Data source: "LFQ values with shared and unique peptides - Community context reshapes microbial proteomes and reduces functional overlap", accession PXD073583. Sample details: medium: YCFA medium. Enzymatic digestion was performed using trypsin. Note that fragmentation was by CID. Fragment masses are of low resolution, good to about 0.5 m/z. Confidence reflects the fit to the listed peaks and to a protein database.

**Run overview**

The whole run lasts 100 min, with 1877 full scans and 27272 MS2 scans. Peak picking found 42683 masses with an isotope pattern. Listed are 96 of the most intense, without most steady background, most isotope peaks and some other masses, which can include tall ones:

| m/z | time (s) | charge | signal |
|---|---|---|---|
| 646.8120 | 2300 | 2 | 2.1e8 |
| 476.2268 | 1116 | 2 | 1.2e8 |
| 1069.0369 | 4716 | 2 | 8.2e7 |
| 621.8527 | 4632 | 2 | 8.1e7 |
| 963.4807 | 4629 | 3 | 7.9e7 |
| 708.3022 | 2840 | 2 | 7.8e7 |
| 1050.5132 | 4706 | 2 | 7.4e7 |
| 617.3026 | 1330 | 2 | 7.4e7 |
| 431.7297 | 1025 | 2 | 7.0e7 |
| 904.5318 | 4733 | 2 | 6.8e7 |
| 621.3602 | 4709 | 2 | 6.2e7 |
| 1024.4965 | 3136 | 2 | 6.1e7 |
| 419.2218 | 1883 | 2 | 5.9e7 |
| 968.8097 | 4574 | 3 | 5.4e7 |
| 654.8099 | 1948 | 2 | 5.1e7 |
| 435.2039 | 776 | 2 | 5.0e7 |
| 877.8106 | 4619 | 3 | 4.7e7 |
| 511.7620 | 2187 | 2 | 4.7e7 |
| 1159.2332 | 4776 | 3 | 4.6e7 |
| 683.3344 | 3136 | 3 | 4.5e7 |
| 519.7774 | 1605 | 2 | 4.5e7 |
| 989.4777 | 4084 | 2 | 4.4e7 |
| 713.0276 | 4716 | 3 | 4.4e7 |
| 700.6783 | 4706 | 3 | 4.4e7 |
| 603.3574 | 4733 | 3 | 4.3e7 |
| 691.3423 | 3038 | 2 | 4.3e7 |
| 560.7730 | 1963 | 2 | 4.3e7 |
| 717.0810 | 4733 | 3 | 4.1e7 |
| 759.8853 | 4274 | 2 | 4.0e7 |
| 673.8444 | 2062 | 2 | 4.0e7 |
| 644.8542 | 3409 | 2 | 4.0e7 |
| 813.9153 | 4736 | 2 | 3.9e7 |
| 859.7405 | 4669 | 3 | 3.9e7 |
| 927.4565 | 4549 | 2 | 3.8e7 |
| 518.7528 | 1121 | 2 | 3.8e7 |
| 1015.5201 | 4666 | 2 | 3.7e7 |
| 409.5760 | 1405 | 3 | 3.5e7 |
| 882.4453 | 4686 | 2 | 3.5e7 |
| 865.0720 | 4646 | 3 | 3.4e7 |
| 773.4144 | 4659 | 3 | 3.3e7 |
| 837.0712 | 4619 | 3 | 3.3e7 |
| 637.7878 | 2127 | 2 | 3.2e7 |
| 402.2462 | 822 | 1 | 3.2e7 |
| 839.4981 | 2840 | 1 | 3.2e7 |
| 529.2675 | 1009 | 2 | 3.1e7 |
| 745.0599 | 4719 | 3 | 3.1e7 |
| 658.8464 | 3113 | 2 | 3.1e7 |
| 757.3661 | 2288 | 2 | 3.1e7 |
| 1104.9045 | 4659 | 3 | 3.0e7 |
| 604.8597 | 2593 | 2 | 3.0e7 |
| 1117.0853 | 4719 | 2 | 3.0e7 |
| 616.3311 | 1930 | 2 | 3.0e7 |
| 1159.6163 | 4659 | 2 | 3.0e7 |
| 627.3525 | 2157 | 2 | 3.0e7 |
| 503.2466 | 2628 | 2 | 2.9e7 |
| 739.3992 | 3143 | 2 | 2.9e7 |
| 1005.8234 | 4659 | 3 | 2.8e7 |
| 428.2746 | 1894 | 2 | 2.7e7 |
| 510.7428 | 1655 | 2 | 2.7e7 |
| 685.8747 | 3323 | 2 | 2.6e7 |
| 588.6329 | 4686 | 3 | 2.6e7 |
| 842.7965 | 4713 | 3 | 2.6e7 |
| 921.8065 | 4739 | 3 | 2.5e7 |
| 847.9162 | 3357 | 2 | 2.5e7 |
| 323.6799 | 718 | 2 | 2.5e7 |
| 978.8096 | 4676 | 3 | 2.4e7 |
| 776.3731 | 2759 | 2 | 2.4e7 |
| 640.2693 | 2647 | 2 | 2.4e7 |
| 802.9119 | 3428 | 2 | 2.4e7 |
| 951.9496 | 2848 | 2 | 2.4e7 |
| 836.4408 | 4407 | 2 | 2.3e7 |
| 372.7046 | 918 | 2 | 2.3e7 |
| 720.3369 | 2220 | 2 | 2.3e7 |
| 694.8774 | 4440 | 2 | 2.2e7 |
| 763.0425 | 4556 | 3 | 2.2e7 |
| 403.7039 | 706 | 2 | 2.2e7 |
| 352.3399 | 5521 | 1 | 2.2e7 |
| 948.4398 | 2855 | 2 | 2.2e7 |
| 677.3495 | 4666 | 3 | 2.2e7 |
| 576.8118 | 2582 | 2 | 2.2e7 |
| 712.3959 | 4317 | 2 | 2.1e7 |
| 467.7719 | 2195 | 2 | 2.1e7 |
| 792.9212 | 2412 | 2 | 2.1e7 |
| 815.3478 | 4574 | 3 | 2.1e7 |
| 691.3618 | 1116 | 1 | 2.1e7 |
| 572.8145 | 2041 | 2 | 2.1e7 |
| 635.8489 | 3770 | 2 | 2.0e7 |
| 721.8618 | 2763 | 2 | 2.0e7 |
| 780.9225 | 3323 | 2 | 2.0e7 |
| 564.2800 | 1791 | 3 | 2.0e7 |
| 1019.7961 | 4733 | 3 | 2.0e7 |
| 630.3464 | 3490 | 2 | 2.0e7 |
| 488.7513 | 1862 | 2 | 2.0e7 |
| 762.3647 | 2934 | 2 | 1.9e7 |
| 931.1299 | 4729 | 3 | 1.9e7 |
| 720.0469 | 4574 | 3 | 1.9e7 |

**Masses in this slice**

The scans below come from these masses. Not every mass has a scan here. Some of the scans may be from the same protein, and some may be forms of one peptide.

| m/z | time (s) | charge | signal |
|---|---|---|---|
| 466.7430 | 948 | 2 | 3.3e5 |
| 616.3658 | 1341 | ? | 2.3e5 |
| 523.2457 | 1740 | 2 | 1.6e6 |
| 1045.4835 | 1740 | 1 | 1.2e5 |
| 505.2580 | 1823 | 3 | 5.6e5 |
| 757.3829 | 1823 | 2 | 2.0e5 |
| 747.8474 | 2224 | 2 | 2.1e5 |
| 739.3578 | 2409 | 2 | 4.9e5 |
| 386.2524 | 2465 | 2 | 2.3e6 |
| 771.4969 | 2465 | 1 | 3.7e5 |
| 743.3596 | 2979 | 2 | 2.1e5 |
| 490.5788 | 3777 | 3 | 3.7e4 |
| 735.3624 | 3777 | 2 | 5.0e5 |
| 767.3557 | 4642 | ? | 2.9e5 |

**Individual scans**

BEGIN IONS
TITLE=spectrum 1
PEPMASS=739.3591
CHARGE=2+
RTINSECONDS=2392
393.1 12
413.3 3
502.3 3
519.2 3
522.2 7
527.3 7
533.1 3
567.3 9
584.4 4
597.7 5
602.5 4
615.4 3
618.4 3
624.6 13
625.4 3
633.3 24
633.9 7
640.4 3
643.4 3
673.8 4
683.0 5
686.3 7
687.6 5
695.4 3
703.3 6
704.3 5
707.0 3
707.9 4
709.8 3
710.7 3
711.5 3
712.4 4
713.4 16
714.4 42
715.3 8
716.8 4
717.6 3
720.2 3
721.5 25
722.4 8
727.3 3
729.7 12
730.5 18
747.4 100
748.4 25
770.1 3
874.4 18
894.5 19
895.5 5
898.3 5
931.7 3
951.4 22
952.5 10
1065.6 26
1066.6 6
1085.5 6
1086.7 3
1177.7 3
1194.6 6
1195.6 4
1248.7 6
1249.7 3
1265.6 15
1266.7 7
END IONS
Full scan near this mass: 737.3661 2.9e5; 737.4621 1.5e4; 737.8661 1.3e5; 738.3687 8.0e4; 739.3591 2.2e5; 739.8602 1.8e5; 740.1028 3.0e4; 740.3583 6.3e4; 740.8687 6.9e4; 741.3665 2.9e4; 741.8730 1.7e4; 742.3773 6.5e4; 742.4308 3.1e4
Peptide call: IVAENGFPQESMR
Confidence: 99%
From: Transcriptional attenuator, LytR family (SAMN02745229_04043, A0A1M6G871, Butyrivibrio fibrisolvens)
Fragment matches:
747.4: y6
714.4: b7-NH3
1065.6: y9
748.4: y6 M+1
633.3: y5-NH3 or y11^2
951.4: y8
894.5: y7
730.5: precursor-H2O^2
713.4: b7-H2O
1265.6: y11
393.1: y3
952.5: y8 M+1
567.3: b6-NH3
715.3: b7-NH3 M+1
527.3: b5
522.2: y4
1266.7: y11 M+1
1194.6: y10
1066.6: y9 M+1
1085.5: b10
895.5: y7 M+1
1195.6: y10 M+1
584.4: b6
413.3: b4

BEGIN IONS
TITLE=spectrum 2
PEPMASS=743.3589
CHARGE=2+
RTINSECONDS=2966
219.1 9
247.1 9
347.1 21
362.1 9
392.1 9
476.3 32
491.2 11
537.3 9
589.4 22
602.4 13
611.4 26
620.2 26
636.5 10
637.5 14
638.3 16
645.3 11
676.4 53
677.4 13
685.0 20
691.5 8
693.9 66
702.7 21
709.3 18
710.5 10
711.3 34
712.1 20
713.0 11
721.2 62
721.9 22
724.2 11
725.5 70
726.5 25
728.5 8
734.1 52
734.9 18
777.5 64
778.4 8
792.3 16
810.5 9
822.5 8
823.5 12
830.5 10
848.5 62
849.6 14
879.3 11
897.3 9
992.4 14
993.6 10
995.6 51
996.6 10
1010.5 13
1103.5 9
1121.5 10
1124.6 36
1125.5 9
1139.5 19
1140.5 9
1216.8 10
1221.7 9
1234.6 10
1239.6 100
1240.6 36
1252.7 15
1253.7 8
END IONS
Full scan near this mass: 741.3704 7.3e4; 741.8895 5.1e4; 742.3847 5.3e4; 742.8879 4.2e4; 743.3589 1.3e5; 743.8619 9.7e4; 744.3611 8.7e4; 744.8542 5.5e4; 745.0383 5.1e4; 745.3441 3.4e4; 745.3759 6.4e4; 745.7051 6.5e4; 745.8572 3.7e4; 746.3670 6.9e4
Peptide call: VFDEM(ox)ATSLELSK
Confidence: 99%
From: Transcriptional attenuator, LytR family (SAMN02745229_04043, A0A1M6G871, Butyrivibrio fibrisolvens)
Fragment matches:
1239.6: y11
693.9: y12^2
777.5: y7
848.5: y8
676.4: y6
734.1: precursor-H2O^2
995.6: y9
1124.6: y10
1240.6: y11 M+1
476.3: y4
620.2: b5-H2O or y11^2
589.4: y5
347.1: y3
1139.5: b10
709.3: b6
792.3: b7-H2O
638.3: b5
1252.7: b11
992.4: b9-H2O
849.6: y8 M+1
677.4: y6 M+1
1010.5: b9
879.3: b8-H2O
491.2: b4
996.6: y9 M+1
710.5: b6 M+1
993.6: b9-H2O M+1
1121.5: b10-H2O
1234.6: b11-H2O
830.5: y8-H2O
897.3: b8
1125.5: y10 M+1
362.1: b3
247.1: b2
1140.5: b10 M+1
219.1: a2
810.5: b7
778.4: y7 M+1
1253.7: b11 M+1
691.5: b6-H2O

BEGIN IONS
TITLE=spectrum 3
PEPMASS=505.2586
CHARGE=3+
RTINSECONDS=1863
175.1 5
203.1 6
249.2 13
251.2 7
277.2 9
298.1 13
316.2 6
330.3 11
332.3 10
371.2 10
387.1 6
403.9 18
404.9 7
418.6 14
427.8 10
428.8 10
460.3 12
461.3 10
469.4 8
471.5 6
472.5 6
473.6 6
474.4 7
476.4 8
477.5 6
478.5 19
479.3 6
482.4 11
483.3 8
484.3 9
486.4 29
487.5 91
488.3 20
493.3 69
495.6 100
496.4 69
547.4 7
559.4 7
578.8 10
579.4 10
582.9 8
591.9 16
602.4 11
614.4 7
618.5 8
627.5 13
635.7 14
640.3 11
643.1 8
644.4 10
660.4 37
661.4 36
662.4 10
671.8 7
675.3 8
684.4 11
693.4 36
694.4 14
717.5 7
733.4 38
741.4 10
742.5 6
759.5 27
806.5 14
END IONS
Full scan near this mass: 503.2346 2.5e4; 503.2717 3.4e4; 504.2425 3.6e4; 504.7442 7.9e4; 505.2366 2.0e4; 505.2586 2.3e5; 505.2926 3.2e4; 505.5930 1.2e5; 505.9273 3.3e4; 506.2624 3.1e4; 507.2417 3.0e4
Peptide call: AHGASTDTLTNIANK
Confidence: 99%
From: Transcriptional attenuator, LytR family (SAMN02745229_04043, A0A1M6G871, Butyrivibrio fibrisolvens)
Fragment matches:
495.6: y9^2
660.4: y6
478.5: b10^2
591.9: b12^2
627.5: b13^2
640.3: b7
684.4: b14^2
741.4: b8
427.8: b9^2
371.2: b8^2
332.3: y3
559.4: y5
742.5: b8 M+1

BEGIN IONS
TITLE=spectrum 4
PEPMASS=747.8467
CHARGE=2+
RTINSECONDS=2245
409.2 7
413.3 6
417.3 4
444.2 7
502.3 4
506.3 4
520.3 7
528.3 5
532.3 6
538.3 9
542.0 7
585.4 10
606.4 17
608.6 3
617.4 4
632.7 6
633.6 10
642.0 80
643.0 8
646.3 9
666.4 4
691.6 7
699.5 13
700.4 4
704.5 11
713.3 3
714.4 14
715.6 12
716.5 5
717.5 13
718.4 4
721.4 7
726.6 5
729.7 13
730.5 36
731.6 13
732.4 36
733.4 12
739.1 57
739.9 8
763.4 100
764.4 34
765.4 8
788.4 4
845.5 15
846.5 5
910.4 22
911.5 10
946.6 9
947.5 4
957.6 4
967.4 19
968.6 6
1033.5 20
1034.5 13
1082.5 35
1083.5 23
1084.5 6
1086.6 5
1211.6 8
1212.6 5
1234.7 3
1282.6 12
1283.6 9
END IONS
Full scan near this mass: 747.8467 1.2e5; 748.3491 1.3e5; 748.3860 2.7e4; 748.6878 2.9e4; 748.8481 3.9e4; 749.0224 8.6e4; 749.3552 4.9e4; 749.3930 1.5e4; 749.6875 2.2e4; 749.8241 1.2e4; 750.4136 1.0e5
Compared with scan 1, this peptide measures about 16.98 Da heavier. Shared peaks include scan 1's b4. Shifted by that mass: that scan's y9 to 1082.5, y10 to 1211.6, y11 to 1282.6.
Peptide call: IVAEN(deam)GFPQESM(ox)R
Confidence: 99%
From: Transcriptional attenuator, LytR family (SAMN02745229_04043, A0A1M6G871, Butyrivibrio fibrisolvens)
Fragment matches:
763.4: y6
642.0: y11^2
739.1: precursor-H2O^2
732.4: b7
1082.5: y9
764.4: y6 M+1
1083.5: y9 M+1
910.4: y7
967.4: y8
606.4: y10^2
714.4: b7-H2O
733.4: b7 M+1
1282.6: y11
585.4: b6
911.5: y7 M+1
1283.6: y11 M+1
538.3: y4
1211.6: y10
409.2: y3
520.3: y4-H2O
968.6: y8 M+1
413.3: b4
1212.6: y10 M+1
1086.6: b10
528.3: b5
666.4: y5
957.6: b9

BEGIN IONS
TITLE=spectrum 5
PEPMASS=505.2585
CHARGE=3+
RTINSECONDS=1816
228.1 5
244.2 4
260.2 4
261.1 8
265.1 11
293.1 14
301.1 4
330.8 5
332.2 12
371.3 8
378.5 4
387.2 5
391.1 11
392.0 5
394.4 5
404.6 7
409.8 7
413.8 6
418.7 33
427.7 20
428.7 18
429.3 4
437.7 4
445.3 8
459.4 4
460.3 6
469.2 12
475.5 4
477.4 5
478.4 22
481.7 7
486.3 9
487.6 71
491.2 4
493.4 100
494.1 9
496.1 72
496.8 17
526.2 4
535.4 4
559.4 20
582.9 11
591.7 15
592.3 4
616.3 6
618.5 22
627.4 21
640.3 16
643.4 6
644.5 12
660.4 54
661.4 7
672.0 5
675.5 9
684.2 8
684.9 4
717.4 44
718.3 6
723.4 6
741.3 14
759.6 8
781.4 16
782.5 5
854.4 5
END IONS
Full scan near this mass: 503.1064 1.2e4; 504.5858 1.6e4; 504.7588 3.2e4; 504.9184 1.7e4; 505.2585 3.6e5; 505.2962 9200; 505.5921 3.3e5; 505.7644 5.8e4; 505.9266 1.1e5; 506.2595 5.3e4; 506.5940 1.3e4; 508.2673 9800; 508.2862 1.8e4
Same precursor as scan 3. The peaks in common include that scan's b8^2, b9^2, b10^2, b13^2, b14^2, y3, y5 and y6.
Peptide call: AHGASTDTLTNIANK
Confidence: 99%
From: Transcriptional attenuator, LytR family (SAMN02745229_04043, A0A1M6G871, Butyrivibrio fibrisolvens)
Fragment matches:
660.4: y6
418.7: b9-H2O^2
618.5: b13-H2O^2
478.4: b10^2
627.4: b13^2
427.7: b9^2
559.4: y5
640.3: b7
741.3: b8
469.2: b10-H2O^2
332.2: y3
644.5: y13-H2O^2
582.9: b12-H2O^2
486.3: y9-H2O^2
675.5: b14-H2O^2
445.3: y4
684.2: b14^2
261.1: y2
371.3: b8^2
661.4: y6 M+1
723.4: b8-H2O
854.4: b9
330.8: y6^2
535.4: b11^2
437.7: y8^2

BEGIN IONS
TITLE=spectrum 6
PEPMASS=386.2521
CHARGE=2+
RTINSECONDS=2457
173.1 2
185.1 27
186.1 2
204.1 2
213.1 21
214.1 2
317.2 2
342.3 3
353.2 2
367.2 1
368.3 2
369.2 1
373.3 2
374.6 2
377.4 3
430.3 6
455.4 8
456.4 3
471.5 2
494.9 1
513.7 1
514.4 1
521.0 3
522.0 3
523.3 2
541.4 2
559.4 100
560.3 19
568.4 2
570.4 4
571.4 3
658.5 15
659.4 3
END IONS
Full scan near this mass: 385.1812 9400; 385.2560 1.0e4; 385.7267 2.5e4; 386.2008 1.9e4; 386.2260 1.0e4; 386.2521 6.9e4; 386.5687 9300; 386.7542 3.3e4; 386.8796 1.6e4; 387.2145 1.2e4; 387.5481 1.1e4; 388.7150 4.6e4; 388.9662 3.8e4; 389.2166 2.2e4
Peptide call: IVELLGK
Confidence: 98%
From: Transcriptional attenuator, LytR family (SAMN02745229_04043, A0A1M6G871, Butyrivibrio fibrisolvens)
Fragment matches:
559.4: y5
185.1: a2
213.1: b2
560.3: y5 M+1
658.5: y6
455.4: b4
430.3: y4
659.4: y6 M+1
342.3: b3
377.4: precursor-H2O^2
456.4: b4 M+1
204.1: y2
541.4: y5-H2O
317.2: y3
568.4: b5

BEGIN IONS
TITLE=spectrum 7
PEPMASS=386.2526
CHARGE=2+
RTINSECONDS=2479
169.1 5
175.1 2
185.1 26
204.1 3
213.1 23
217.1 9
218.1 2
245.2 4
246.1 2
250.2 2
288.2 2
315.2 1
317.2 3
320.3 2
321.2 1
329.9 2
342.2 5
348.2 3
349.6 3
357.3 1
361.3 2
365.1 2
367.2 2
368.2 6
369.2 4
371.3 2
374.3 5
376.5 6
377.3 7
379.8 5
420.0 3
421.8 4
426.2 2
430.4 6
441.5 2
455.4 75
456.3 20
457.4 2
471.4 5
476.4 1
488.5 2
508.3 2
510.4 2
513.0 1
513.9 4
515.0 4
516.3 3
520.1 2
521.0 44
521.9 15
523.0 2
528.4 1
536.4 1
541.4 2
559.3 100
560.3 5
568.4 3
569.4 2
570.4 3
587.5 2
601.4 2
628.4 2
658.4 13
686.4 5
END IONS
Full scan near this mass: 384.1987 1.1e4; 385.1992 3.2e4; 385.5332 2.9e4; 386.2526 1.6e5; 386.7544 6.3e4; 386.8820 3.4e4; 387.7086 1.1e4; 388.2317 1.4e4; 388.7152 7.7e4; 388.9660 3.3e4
Same precursor as scan 6 and at about the same time. Shared peaks include scan 6's b3, b4, b5, y2, y3, y4, y5 and y6.
Peptide call: IVELLGK
Confidence: 95%
From: Transcriptional attenuator, LytR family (SAMN02745229_04043, A0A1M6G871, Butyrivibrio fibrisolvens)
Fragment matches:
559.3: y5
455.4: b4
185.1: a2
213.1: b2
456.3: b4 M+1
658.4: y6
430.4: y4
342.2: b3
560.3: y5 M+1
204.1: y2
568.4: b5
317.2: y3
541.4: y5-H2O

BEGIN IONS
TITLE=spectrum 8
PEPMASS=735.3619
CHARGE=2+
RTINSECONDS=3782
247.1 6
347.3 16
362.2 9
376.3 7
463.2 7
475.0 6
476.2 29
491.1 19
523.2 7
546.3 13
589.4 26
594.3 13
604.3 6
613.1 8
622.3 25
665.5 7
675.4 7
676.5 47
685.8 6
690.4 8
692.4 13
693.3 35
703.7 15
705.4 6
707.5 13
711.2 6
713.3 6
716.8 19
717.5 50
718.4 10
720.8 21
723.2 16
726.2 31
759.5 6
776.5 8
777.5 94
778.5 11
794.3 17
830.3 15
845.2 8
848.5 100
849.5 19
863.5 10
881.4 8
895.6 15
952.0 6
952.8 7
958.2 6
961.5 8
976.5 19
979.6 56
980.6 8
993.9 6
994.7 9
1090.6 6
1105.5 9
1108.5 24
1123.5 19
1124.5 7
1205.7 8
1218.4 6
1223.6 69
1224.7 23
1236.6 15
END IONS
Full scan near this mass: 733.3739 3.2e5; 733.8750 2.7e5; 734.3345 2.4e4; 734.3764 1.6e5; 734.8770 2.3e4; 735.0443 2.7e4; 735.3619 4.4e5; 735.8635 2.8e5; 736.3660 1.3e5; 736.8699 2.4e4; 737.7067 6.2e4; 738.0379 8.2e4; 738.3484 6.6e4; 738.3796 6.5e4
Compared with scan 2, this peptide measures about 15.99 Da lighter. Shared peaks include scan 2's b3, b4, y3, y4, y5, y6, y7 and y8. Moved by the same mass: scan 2's b5 to 622.3, b6 to 693.3, b7 to 794.3, b8 to 881.4, b10 to 1123.5.
Peptide call: VFDEMATSLELSK
Confidence: 99%
From: Transcriptional attenuator, LytR family (SAMN02745229_04043, A0A1M6G871, Butyrivibrio fibrisolvens)
Fragment matches:
848.5: y8
777.5: y7
1223.6: y11
979.6: y9
676.5: y6
693.3: b6
726.2: precursor-H2O^2
476.2: y4
589.4: y5
622.3: b5
1108.5: y10
1224.7: y11 M+1
1123.5: b10
849.5: y8 M+1
491.1: b4
976.5: b9-H2O
794.3: b7
347.3: y3
1236.6: b11
594.3: a5
778.5: y7 M+1
362.2: b3
1105.5: b10-H2O
980.6: y9 M+1
776.5: b7-H2O
1205.7: y11-H2O
961.5: y9-H2O
881.4: b8
1124.5: b10 M+1
675.4: b6-H2O
463.2: a4
1090.6: y10-H2O
604.3: b5-H2O
247.1: b2
685.8: y12^2
759.5: y7-H2O

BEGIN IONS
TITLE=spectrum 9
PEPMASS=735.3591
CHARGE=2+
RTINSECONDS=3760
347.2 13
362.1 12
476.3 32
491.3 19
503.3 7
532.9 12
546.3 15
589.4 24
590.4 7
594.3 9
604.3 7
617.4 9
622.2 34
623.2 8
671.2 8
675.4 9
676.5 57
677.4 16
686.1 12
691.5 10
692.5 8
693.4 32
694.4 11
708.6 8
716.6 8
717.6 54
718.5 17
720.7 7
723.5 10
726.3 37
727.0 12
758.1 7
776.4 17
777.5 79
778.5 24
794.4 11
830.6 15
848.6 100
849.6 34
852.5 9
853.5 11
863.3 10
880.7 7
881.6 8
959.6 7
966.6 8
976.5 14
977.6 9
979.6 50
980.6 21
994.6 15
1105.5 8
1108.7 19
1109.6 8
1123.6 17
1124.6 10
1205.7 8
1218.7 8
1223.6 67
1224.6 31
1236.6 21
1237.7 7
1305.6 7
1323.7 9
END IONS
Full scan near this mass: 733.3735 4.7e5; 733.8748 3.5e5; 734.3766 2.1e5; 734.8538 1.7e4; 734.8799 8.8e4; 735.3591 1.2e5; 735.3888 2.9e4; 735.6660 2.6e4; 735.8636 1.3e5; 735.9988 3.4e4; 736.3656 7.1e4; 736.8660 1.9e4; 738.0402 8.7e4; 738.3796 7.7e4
The same precursor as scan 8 and at about the same time. Shared peaks include that scan's y5, y6, y7, y8, y9, y10, y11 and y12^2.
Peptide call: VFDEMATSLELSK
Confidence: 90%
From: Transcriptional attenuator, LytR family (SAMN02745229_04043, A0A1M6G871, Butyrivibrio fibrisolvens)
Fragment matches:
848.6: y8
777.5: y7
1223.6: y11
676.5: y6
979.6: y9
726.3: precursor-H2O^2
622.2: b5
849.6: y8 M+1
693.4: b6
476.3: y4
1224.6: y11 M+1
589.4: y5
778.5: y7 M+1
980.6: y9 M+1
1236.6: b11
1108.7: y10
491.3: b4
1123.6: b10
776.4: b7-H2O
677.4: y6 M+1
994.6: b9
830.6: y8-H2O
976.5: b9-H2O
347.2: y3
686.1: y12^2
362.1: b3
794.4: b7
694.4: b6 M+1
863.3: b8-H2O
1124.6: b10 M+1
1323.7: b12
675.4: b6-H2O
977.6: b9-H2O M+1
594.3: a5
881.6: b8
1218.7: b11-H2O
1109.6: y10 M+1
1205.7: y11-H2O
1105.5: b10-H2O
623.2: b5 M+1
966.6: a9
1305.6: b12-H2O
1237.7: b11 M+1
604.3: b5-H2O
590.4: y5 M+1

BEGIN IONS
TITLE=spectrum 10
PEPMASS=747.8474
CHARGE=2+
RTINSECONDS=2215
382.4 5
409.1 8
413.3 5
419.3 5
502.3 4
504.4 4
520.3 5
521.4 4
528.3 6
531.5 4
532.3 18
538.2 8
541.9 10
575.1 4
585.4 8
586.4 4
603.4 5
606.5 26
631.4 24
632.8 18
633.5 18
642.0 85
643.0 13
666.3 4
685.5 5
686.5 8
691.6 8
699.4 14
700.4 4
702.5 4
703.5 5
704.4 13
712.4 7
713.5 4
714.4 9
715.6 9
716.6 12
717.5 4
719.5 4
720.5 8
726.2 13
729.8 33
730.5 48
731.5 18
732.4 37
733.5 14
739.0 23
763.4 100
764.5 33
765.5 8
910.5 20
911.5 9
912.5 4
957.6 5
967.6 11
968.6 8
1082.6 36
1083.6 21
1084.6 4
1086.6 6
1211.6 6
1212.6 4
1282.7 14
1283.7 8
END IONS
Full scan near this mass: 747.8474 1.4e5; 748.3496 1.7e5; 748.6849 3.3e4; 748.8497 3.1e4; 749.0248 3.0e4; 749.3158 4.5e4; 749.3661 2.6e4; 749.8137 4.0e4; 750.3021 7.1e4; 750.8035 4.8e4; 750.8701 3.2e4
Same precursor as scan 4. Recurring here: that scan's y6, y7, y8, y9, y10, y10^2, y11 and y11^2.
Peptide call: IVAEN(deam)GFPQESM(ox)R
Confidence: 99%
From: Transcriptional attenuator, LytR family (SAMN02745229_04043, A0A1M6G871, Butyrivibrio fibrisolvens)
Fragment matches:
763.4: y6
642.0: y11^2
732.4: b7
1082.6: y9
764.5: y6 M+1
606.5: y10^2
739.0: precursor-H2O^2
1083.6: y9 M+1
910.5: y7
632.8: y11-H2O^2
1282.7: y11
733.5: b7 M+1
704.4: a7
967.6: y8
541.9: y9^2
714.4: b7-H2O
911.5: y7 M+1
691.6: y12^2
968.6: y8 M+1
538.2: y4
585.4: b6
1283.7: y11 M+1
528.3: b5
1086.6: b10
1211.6: y10
413.3: b4
957.6: b9
520.3: y4-H2O
382.4: y6^2
1212.6: y10 M+1
666.3: y5
586.4: b6 M+1

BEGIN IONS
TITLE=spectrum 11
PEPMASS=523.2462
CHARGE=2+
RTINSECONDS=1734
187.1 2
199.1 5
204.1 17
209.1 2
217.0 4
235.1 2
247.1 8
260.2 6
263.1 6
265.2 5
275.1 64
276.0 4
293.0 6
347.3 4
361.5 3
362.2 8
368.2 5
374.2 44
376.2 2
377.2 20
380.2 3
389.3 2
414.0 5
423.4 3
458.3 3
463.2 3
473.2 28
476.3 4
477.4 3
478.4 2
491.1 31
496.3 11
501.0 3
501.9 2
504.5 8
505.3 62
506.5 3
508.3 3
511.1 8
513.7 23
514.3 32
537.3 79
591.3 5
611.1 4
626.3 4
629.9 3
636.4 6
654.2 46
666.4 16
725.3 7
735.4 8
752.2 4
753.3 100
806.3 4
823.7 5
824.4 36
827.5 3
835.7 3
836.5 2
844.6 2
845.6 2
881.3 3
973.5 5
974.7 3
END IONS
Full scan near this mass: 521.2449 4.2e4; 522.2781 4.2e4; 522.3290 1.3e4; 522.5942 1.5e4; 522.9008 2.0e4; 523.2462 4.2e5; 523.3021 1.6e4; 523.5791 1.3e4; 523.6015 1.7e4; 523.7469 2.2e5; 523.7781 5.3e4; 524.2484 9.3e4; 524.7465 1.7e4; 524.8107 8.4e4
Peptide call: EYSEYVAGK
Confidence: 99%
From: Transcriptional attenuator, LytR family (SAMN02745229_04043, A0A1M6G871, Butyrivibrio fibrisolvens)
Fragment matches:
753.3: y7
537.3: y5
275.1: y3
654.2: b5-H2O
374.2: y4
824.4: b7-H2O
514.3: precursor-H2O^2
491.1: b4-H2O
377.2: y7^2
204.1: y2
666.4: y6
735.4: y7-H2O
362.2: b3-H2O
293.0: b2
265.2: a2
881.3: b8-H2O
380.2: b3
187.1: y2-NH3

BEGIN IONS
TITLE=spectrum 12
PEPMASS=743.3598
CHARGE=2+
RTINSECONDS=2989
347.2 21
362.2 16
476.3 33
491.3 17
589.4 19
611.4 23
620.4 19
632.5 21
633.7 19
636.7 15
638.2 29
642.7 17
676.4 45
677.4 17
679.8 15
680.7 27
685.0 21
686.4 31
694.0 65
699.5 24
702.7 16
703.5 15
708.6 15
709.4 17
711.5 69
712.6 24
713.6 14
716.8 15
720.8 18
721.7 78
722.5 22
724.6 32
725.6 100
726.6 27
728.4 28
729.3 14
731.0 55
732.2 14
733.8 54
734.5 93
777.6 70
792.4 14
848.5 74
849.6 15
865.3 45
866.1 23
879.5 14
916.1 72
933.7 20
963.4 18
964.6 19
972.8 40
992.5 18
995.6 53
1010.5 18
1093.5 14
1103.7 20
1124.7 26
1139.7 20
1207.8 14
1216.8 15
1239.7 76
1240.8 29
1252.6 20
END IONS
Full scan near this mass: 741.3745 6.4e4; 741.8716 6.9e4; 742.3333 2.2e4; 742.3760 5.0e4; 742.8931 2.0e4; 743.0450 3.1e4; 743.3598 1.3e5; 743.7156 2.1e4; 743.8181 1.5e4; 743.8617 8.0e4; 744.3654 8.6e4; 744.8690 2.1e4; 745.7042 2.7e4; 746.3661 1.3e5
Same precursor as scan 2 and at about the same time. The peaks in common include that scan's y5, y6, y7, y8, y9, y10, y11 and y12^2.
Peptide call: VFDEM(ox)ATSLELSK
Confidence: 99%
From: Transcriptional attenuator, LytR family (SAMN02745229_04043, A0A1M6G871, Butyrivibrio fibrisolvens)
Fragment matches:
734.5: precursor-H2O^2
1239.7: y11
848.5: y8
777.6: y7
694.0: y12^2
995.6: y9
676.4: y6
476.3: y4
1240.8: y11 M+1
1124.7: y10
347.2: y3
1139.7: b10
1252.6: b11
589.4: y5
620.4: b5-H2O or y11^2
1010.5: b9
992.5: b9-H2O
677.4: y6 M+1
709.4: b6
491.3: b4
362.2: b3
849.6: y8 M+1
879.5: b8-H2O
792.4: b7-H2O

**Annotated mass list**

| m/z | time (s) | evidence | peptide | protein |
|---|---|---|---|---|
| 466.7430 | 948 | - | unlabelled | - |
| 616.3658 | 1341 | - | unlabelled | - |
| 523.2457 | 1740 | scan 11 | EYSEYVAGK | Transcriptional attenuator, LytR family (A0A1M6G871) |
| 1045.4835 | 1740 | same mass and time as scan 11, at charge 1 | EYSEYVAGK | Transcriptional attenuator, LytR family (A0A1M6G871) |
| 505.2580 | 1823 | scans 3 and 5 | AHGASTDTLTNIANK | Transcriptional attenuator, LytR family (A0A1M6G871) |
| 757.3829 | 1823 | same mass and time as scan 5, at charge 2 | AHGASTDTLTNIANK | Transcriptional attenuator, LytR family (A0A1M6G871) |
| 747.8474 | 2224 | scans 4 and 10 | IVAEN(deam)GFPQESM(ox)R | Transcriptional attenuator, LytR family (A0A1M6G871) |
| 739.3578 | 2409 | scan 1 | IVAENGFPQESMR | Transcriptional attenuator, LytR family (A0A1M6G871) |
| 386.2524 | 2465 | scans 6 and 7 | IVELLGK | Transcriptional attenuator, LytR family (A0A1M6G871) |
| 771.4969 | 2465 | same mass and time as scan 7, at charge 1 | IVELLGK | Transcriptional attenuator, LytR family (A0A1M6G871) |
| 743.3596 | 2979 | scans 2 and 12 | VFDEM(ox)ATSLELSK | Transcriptional attenuator, LytR family (A0A1M6G871) |
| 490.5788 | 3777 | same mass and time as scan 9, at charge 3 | VFDEMATSLELSK | Transcriptional attenuator, LytR family (A0A1M6G871) |
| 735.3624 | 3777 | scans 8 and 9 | VFDEMATSLELSK | Transcriptional attenuator, LytR family (A0A1M6G871) |
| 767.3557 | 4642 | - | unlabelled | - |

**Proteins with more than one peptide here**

- Scans 1, 2, 3, 4, 5, 6, 7, 8, 9, 10, 11 and 12: 5 peptides of Transcriptional attenuator, LytR family (SAMN02745229_04043, A0A1M6G871, Butyrivibrio fibrisolvens). These scans cover residues 373-407, 413-425 and 466-474 of its 480 residues.